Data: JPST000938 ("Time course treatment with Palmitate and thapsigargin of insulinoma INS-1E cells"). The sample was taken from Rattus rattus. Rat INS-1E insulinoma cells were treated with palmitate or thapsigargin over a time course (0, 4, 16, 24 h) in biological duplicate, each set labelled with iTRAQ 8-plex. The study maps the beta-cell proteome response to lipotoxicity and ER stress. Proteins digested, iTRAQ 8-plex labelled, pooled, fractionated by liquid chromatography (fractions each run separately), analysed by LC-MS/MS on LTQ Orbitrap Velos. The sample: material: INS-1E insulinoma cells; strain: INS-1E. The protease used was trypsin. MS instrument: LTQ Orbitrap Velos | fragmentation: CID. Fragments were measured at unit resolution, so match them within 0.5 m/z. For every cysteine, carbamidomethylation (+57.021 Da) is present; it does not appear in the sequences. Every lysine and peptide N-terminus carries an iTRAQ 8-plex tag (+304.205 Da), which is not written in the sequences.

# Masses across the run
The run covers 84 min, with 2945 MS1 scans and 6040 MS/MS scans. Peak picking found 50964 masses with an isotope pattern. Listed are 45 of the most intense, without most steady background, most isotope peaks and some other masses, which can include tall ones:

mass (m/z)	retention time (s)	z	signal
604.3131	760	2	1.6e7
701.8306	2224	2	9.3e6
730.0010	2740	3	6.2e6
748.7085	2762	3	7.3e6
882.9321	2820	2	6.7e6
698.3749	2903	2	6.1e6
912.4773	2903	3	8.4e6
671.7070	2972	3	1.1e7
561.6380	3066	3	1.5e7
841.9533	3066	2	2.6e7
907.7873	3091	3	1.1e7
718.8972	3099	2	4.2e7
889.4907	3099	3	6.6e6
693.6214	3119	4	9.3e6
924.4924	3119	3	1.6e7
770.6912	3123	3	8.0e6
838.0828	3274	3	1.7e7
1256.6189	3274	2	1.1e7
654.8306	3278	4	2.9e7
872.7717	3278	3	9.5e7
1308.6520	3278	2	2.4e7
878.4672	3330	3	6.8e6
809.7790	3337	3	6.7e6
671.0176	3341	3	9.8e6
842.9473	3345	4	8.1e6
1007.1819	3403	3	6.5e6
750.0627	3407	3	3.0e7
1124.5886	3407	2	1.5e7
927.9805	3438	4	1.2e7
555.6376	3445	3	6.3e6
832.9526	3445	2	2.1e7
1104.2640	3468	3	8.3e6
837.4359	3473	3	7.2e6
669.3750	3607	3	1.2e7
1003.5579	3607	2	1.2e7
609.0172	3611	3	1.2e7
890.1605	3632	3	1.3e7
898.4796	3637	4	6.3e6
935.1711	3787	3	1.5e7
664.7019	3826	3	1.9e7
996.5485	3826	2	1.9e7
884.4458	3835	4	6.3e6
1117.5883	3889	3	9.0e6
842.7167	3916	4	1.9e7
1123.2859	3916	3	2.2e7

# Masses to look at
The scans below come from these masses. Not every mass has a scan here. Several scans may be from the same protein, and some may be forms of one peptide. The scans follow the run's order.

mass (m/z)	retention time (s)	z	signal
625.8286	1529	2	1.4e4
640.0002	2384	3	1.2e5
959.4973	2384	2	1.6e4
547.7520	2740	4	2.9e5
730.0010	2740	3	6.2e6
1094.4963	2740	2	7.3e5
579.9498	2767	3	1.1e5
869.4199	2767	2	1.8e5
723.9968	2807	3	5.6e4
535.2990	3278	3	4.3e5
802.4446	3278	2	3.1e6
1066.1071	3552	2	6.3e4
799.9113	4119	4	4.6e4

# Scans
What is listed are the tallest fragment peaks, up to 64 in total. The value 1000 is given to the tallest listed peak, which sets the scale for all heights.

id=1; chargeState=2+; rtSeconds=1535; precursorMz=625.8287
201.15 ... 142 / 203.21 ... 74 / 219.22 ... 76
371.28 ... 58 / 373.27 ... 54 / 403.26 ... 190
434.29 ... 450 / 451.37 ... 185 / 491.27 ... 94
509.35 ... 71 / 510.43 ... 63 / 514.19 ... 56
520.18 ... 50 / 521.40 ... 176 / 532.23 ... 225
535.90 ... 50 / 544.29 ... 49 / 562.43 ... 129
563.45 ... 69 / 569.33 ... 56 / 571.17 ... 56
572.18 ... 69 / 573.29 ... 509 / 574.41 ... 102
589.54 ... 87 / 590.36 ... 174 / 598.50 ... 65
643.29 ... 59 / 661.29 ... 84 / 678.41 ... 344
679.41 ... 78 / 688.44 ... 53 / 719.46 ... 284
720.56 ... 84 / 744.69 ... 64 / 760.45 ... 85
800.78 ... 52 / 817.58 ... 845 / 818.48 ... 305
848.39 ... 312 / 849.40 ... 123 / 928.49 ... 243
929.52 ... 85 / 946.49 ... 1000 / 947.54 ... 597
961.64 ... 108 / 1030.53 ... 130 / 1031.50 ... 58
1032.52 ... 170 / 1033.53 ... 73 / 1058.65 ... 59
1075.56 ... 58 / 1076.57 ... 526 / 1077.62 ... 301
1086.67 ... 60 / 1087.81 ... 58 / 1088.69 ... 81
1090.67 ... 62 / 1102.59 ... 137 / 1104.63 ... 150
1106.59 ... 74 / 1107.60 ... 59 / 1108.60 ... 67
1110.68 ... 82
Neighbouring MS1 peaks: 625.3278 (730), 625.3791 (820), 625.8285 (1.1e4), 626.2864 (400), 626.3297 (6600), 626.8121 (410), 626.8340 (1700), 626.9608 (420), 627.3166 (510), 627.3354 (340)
Best candidate: EGVEEIDR 99%
From: Pre-mRNA-splicing factor 38B (Prpf38b, Q6AXY7, Rattus norvegicus)
Explained peaks: 403.26 is y3, 434.29 is b1, 491.27 is b2, 514.19 is y4-H2O, 532.23 is y4, 562.43 is a3, 590.36 is b3, 643.29 is y5-H2O, 661.29 is y5, 719.46 is b4, 720.56 is b4+i, 760.45 is y6, 817.58 is y7, 818.48 is y7+i, 848.39 is b5, 849.40 is b5+i, 961.64 is b6, 1058.65 is b7-H2O, 1076.57 is b7, 1077.62 is b7+i

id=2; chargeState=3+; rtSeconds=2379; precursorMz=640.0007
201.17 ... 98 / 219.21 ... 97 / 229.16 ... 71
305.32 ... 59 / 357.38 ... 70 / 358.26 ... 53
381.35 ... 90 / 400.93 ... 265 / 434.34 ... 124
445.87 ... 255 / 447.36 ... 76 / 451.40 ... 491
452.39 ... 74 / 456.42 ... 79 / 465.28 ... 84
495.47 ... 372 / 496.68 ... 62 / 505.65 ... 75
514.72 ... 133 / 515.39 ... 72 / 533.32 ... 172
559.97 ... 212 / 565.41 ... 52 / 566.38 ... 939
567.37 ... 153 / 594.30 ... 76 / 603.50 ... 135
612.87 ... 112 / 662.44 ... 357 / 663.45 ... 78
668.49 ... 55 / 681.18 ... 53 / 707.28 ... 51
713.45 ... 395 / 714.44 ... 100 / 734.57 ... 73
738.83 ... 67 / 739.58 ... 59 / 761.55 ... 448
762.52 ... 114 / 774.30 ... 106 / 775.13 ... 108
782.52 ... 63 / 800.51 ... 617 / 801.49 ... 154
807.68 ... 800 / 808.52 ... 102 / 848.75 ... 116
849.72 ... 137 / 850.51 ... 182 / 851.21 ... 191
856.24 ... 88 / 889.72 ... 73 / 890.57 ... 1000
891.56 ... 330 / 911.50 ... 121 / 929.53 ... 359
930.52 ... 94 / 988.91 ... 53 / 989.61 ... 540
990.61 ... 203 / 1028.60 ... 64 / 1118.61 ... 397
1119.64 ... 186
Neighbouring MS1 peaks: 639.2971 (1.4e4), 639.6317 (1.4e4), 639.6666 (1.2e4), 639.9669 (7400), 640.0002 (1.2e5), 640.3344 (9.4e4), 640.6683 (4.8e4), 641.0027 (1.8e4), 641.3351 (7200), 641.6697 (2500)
Best candidate: EVEVEVESM(ox)DK 99%
From: Staphylococcal nuclease domain-containing protein 1 (Snd1, Q66X93, Rattus norvegicus)
Explained peaks: 357.38 is y3(2+), 381.35 is b4(2+), 400.93 is y4(2+), 434.34 is b1, 445.87 is b5(2+), 451.40 is y1, 452.39 is y1+i, 456.42 is y5-H2O(2+), 465.28 is y5(2+), 495.47 is b6(2+), 514.72 is y6(2+), 533.32 is b2, 559.97 is b7(2+), 566.38 is y2, 567.37 is y2+i, 594.30 is b8-H2O(2+), 603.50 is b8(2+), 662.44 is b3, 663.45 is b3+i, 713.45 is y3, 714.44 is y3+i, 761.55 is b4, 762.52 is b4+i, 782.52 is y4-H2O, 800.51 is y4, 801.49 is y4+i, 890.57 is b5, 891.56 is b5+i, 911.50 is y5-H2O, 929.53 is y5, 930.52 is y5+i, 989.61 is b6, 990.61 is b6+i, 1028.60 is y6, 1118.61 is b7, 1119.64 is b7+i

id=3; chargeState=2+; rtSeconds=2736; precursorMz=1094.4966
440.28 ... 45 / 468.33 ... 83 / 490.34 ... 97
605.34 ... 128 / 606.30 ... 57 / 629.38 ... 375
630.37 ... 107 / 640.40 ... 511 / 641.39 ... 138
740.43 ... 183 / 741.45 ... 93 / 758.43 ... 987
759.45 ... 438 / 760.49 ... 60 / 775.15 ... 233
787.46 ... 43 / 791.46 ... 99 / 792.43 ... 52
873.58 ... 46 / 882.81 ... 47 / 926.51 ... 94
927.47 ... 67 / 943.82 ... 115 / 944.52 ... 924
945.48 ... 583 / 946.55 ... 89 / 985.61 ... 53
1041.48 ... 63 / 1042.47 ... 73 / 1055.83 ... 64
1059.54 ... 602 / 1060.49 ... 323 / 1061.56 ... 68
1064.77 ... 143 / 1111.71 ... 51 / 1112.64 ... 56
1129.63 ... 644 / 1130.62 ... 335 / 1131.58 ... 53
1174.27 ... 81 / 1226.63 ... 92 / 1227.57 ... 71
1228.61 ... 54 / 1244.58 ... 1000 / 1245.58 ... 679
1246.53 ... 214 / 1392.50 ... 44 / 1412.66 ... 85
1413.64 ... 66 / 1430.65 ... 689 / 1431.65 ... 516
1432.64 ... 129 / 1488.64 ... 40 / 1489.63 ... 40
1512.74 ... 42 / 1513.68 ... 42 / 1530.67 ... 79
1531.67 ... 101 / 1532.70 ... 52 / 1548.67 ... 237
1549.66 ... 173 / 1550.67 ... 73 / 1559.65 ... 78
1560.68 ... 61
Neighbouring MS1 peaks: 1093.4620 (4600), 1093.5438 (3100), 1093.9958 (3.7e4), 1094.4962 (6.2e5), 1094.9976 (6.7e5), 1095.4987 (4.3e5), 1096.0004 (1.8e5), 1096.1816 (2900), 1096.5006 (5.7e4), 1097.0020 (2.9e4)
Best candidate: YGDFRADDADEFGYSR 99%
From: Staphylococcal nuclease domain-containing protein 1 (Snd1, Q66X93, Rattus norvegicus)
Explained peaks: 440.28 is a1, 468.33 is b1, 629.38 is y5, 630.37 is y5+i, 640.40 is b3, 641.39 is b3+i, 740.43 is y6-H2O, 741.45 is y6-H2O+i, 758.43 is y6, 759.45 is y6+i, 775.15 is y13(2+), 787.46 is b4, 873.58 is y7, 926.51 is b5-NH3 or y8-H2O, 944.52 is y8, 945.48 is y8+i, 1041.48 is y9-H2O, 1042.47 is y9-NH3, 1059.54 is y9, 1060.49 is y9+i, 1111.71 is b7-H2O, 1112.64 is b7-NH3, 1129.63 is b7, 1130.62 is b7+i, 1226.63 is b8-H2O, 1244.58 is b8, 1245.58 is y11, 1246.53 is y11+i, 1412.66 is b10-H2O, 1430.65 is b10, 1431.65 is b10+i, 1530.67 is y13-H2O, 1531.67 is y13-NH3, 1532.70 is y13-NH3+i, 1548.67 is y13, 1549.66 is y13+i, 1559.65 is b11, 1560.68 is b11+i

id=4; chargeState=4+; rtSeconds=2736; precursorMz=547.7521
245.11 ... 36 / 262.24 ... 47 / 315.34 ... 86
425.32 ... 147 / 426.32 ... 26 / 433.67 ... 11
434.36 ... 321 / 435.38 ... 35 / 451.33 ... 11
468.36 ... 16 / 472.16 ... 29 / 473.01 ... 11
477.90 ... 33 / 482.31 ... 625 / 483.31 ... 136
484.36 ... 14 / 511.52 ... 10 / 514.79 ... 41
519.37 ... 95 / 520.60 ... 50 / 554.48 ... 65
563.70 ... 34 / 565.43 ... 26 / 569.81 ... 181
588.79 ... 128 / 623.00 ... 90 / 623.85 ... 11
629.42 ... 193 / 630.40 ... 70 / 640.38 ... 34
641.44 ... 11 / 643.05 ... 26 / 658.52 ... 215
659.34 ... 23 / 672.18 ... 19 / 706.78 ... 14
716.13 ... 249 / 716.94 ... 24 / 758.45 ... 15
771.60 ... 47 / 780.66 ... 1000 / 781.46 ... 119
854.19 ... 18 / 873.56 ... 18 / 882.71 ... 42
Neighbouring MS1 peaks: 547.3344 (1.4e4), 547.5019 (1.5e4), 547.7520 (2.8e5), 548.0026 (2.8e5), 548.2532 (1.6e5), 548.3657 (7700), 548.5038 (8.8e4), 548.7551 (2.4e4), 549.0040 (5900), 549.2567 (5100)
The same neutral mass as scan 3, in a different charge state and at about the same time. Recurring here: scan 3's b1, b3, y5 and y6.
Best candidate: YGDFRADDADEFGYSR 99%
From: Staphylococcal nuclease domain-containing protein 1 (Snd1, Q66X93, Rattus norvegicus)
Explained peaks: 245.11 is y2-NH3, 262.24 is y2, 315.34 is y5(2+), 425.32 is y3, 426.32 is y3+i, 468.36 is b1, 482.31 is y4, 483.31 is y4+i, 565.43 is b7(2+), 623.00 is b8(2+), 629.42 is y5, 630.40 is y5+i, 640.38 is b3, 641.44 is b3+i, 658.52 is b9(2+), 716.13 is b10(2+), 758.45 is y6, 771.60 is b11-H2O(2+), 780.66 is b11(2+), 882.71 is b13(2+)

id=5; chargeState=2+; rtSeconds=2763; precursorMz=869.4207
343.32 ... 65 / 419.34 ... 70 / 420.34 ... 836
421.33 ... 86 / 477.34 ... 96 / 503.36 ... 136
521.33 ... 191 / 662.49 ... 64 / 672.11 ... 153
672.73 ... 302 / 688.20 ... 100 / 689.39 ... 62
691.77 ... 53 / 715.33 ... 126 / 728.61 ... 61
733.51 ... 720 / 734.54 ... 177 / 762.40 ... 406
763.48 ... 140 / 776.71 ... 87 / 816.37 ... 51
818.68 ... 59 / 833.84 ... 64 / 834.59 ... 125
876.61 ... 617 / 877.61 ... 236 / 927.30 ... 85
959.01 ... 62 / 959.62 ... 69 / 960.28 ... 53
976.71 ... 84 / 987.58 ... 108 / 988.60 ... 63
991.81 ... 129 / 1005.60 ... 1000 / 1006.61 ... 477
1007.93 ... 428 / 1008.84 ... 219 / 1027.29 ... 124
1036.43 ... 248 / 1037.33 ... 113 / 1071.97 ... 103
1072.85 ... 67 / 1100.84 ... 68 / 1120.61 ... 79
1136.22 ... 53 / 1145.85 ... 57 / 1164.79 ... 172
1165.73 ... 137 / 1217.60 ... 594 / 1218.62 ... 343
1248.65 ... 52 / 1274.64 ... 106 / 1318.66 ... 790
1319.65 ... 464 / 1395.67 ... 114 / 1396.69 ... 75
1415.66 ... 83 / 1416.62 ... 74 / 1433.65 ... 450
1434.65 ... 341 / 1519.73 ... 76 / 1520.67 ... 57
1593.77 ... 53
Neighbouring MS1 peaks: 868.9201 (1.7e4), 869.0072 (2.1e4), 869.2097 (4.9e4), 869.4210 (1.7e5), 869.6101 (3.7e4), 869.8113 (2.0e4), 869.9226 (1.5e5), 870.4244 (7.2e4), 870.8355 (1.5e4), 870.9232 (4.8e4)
Best candidate: DTPDEPW(diox)AFPAR 85%
From: Staphylococcal nuclease domain-containing protein 1 (Snd1, Q66X93, Rattus norvegicus)
Explained peaks: 343.32 is y3, 420.34 is b1, 421.33 is b1+i, 503.36 is b2-H2O, 521.33 is b2, 715.33 is b4-H2O, 733.51 is b4, 734.54 is b4+i, 762.40 is y6-NH3, 763.48 is y6-NH3+i, 834.59 is a5, 876.61 is y7, 877.61 is y7+i, 959.62 is b6, 987.58 is y8-H2O, 1005.60 is y8, 1006.61 is y8+i, 1120.61 is y9, 1217.60 is y10, 1218.62 is y10+i, 1248.65 is b8, 1318.66 is y11, 1319.65 is y11+i, 1395.67 is b9, 1396.69 is b9+i

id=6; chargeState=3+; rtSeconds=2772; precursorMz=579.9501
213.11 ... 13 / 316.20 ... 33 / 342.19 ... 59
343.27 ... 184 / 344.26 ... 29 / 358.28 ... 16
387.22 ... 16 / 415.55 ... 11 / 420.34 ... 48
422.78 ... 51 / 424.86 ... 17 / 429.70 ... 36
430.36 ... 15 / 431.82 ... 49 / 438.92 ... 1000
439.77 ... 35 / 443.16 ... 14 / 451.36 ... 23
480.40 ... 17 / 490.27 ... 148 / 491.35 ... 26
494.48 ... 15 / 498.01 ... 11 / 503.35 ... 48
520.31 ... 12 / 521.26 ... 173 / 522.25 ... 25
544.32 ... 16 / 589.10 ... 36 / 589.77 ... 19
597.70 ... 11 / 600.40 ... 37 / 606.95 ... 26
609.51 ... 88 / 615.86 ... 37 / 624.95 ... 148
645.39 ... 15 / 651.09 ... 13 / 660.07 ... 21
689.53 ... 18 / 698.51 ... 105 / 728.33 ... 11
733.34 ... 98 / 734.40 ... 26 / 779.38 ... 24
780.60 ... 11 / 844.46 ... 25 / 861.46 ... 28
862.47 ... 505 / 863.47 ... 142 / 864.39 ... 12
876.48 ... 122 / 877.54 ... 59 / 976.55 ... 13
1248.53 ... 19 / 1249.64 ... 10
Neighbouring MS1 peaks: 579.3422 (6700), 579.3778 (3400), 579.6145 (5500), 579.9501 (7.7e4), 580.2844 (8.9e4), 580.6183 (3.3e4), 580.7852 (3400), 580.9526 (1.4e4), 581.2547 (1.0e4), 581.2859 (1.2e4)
Same neutral mass as scan 5, in a different charge state and at about the same time. The peaks in common include that scan's b1, b2, b4, y3 and y7.
Best candidate: DTPDEPW(diox)AFPAR 90%
From: Staphylococcal nuclease domain-containing protein 1 (Snd1, Q66X93, Rattus norvegicus)
Explained peaks: 343.27 is y3, 420.34 is b1, 431.82 is b5(2+), 438.92 is y7(2+), 490.27 is y4, 491.35 is y4+i, 521.26 is b2, 522.25 is b2+i, 609.51 is y10(2+), 615.86 is b8-H2O(2+), 624.95 is b8(2+), 660.07 is y11(2+), 698.51 is b9(2+), 733.34 is b4, 734.40 is b4+i, 779.38 is y6, 844.46 is b5-H2O, 862.47 is b5, 863.47 is b5+i, 876.48 is y7, 877.54 is y7+i

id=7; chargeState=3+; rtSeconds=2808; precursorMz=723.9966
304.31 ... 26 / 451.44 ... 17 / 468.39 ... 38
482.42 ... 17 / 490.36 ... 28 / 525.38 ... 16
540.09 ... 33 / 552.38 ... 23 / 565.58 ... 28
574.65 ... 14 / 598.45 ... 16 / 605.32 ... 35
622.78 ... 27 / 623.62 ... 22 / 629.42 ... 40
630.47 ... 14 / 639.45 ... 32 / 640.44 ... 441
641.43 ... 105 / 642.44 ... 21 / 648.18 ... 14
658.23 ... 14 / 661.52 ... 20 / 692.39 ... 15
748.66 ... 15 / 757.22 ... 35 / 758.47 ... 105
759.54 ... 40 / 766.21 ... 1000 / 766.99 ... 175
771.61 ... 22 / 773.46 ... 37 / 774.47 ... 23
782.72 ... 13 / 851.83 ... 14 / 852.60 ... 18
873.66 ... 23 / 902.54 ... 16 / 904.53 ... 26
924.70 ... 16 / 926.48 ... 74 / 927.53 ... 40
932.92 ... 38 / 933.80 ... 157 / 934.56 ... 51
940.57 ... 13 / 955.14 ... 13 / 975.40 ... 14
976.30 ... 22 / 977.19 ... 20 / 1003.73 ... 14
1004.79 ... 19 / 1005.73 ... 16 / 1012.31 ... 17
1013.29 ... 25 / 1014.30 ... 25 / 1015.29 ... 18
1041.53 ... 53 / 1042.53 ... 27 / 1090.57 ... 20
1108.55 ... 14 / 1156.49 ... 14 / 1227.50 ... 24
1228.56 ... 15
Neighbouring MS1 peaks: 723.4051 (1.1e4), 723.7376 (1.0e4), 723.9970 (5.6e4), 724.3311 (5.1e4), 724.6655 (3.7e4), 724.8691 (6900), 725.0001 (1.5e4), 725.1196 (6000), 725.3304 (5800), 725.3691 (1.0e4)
Relative to scan 3, this peptide measures about 18.01 Da lighter. Recurring here: that scan's b1, b3, y5 and y6. Moved by the same mass, divided by the ion's charge: that scan's y8 to 926.48, y9 to 1041.53, y11 to 1227.50, y13(2+) to 766.21.
Best candidate: YGDFRADDAD(-h2o)EFGYSR 85%
From: Staphylococcal nuclease domain-containing protein 1 (Snd1, Q66X93, Rattus norvegicus)
Explained peaks: 468.39 is b1, 565.58 is b7(2+), 605.32 is y11-H2O(2+), 629.42 is y5, 630.47 is y5+i, 640.44 is b3, 641.43 is b3+i, 758.47 is y6, 766.21 is y13(2+), 771.61 is b11(2+), 873.66 is b13(2+), 926.48 is y8, 927.53 is y8+i, 1041.53 is y9, 1042.53 is y9+i, 1227.50 is y11, 1228.56 is y11+i

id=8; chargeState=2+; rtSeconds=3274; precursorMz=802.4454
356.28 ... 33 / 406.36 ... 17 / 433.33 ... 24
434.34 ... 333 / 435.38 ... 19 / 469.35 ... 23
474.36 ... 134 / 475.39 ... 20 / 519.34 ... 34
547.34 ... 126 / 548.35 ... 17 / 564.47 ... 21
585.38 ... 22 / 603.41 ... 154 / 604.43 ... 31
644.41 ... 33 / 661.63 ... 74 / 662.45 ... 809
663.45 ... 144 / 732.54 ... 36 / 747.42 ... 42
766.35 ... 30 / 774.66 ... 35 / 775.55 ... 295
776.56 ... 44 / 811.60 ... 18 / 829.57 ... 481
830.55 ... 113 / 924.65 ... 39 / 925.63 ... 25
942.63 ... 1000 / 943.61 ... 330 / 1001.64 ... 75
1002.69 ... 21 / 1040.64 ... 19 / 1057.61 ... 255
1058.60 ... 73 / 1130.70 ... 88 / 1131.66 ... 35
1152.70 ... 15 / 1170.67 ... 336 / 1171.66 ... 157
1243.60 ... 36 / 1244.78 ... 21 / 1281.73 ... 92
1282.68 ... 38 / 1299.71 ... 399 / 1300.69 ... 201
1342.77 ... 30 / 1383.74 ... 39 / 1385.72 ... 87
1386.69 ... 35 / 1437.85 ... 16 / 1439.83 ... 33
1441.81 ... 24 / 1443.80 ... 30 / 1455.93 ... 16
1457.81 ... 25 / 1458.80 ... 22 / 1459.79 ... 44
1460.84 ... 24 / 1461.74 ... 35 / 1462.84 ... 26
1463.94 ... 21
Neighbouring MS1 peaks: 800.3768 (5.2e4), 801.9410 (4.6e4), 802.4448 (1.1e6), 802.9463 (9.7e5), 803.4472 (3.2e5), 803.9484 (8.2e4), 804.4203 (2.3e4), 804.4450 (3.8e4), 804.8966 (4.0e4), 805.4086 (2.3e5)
Best candidate: ELDLPEELVSR 99%
From: GMP synthase [glutamine-hydrolyzing] (Gmps, Q4V7C6, Rattus norvegicus)
Explained peaks: 406.36 is a1, 434.34 is b1, 435.38 is b1+i, 474.36 is y4, 475.39 is y4+i, 519.34 is a2, 547.34 is b2, 548.35 is b2+i, 585.38 is y5-H2O, 603.41 is y5, 604.43 is y5+i, 644.41 is b3-H2O, 662.45 is b3, 663.45 is b3+i, 732.54 is y6, 775.55 is b4, 776.56 is b4+i, 811.60 is y7-H2O, 829.57 is y7, 830.55 is y7+i, 924.65 is y8-H2O, 942.63 is y8, 943.61 is y8+i, 1001.64 is b6, 1002.69 is b6+i, 1040.64 is y9-NH3, 1057.61 is y9, 1058.60 is y9+i, 1130.70 is b7, 1131.66 is b7+i, 1152.70 is y10-H2O, 1170.67 is y10, 1171.66 is y10+i, 1342.77 is b9

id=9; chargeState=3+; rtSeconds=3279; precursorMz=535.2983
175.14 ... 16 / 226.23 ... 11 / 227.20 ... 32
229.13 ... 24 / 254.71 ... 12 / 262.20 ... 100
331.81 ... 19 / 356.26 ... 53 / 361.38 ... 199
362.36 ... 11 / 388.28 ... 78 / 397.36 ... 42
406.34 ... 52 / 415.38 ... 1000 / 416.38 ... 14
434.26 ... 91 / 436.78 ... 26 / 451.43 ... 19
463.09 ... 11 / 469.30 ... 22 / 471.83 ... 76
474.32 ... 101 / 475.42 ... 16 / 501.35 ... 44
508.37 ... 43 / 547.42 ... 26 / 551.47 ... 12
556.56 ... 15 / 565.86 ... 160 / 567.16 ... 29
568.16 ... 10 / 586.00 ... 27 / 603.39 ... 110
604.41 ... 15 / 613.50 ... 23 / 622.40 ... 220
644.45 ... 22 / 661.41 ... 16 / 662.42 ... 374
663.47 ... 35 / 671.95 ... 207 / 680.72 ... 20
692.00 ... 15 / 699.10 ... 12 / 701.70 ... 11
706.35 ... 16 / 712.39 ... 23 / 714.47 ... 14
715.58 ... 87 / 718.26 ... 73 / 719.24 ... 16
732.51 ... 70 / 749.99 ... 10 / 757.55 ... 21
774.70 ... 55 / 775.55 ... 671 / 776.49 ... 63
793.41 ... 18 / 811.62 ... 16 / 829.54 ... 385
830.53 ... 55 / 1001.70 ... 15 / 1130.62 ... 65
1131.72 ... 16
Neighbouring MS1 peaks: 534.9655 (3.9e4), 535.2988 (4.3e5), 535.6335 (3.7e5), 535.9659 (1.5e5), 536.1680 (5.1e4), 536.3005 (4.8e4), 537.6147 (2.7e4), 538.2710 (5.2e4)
Same neutral mass as scan 8, at another charge and at about the same time. Shared peaks include scan 8's b2, b3, b4, b7, y4, y5, y6 and y7.
Best candidate: ELDLPEELVSR 99%
From: GMP synthase [glutamine-hydrolyzing] (Gmps, Q4V7C6, Rattus norvegicus)
Explained peaks: 262.20 is y2, 361.38 is y3, 362.36 is y3+i, 415.38 is y7(2+), 434.26 is b1, 436.78 is b5(2+), 471.83 is y8(2+), 474.32 is y4, 475.42 is y4+i, 501.35 is b6(2+), 547.42 is b2, 565.86 is b7(2+), 586.00 is y10(2+), 603.39 is y5, 604.41 is y5+i, 613.50 is b8-H2O(2+), 622.40 is b8(2+), 644.45 is b3-H2O, 662.42 is b3, 663.47 is b3+i, 671.95 is b9(2+), 715.58 is b10(2+), 732.51 is y6, 757.55 is b4-H2O, 775.55 is b4, 776.49 is b4+i, 829.54 is y7, 830.53 is y7+i, 1130.62 is b7, 1131.72 is b7+i

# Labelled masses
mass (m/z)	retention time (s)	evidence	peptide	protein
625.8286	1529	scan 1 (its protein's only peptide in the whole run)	EGVEEIDR	Prpf38b (rests on one peptide)
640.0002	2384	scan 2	EVEVEVESM(ox)DK	Snd1
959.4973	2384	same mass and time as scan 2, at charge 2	EVEVEVESM(ox)DK	Snd1
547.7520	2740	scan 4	YGDFRADDADEFGYSR	Snd1
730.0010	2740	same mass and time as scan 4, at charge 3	YGDFRADDADEFGYSR	Snd1
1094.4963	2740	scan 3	YGDFRADDADEFGYSR	Snd1
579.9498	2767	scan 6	DTPDEPW(diox)AFPAR	Snd1
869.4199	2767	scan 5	DTPDEPW(diox)AFPAR	Snd1
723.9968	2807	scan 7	YGDFRADDAD(-h2o)EFGYSR	Snd1
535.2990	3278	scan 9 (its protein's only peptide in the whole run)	ELDLPEELVSR	Gmps (rests on one peptide)
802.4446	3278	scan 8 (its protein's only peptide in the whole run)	ELDLPEELVSR	Gmps (rests on one peptide)
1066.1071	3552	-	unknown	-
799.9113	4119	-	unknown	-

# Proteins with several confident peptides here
- Scans 2, 3, 4, 5, 6 and 7: 3 peptides of Staphylococcal nuclease domain-containing protein 1 (Snd1, Q66X93, Rattus norvegicus). These scans cover residues 71-82, 592-602 and 894-909 of its 909 residues.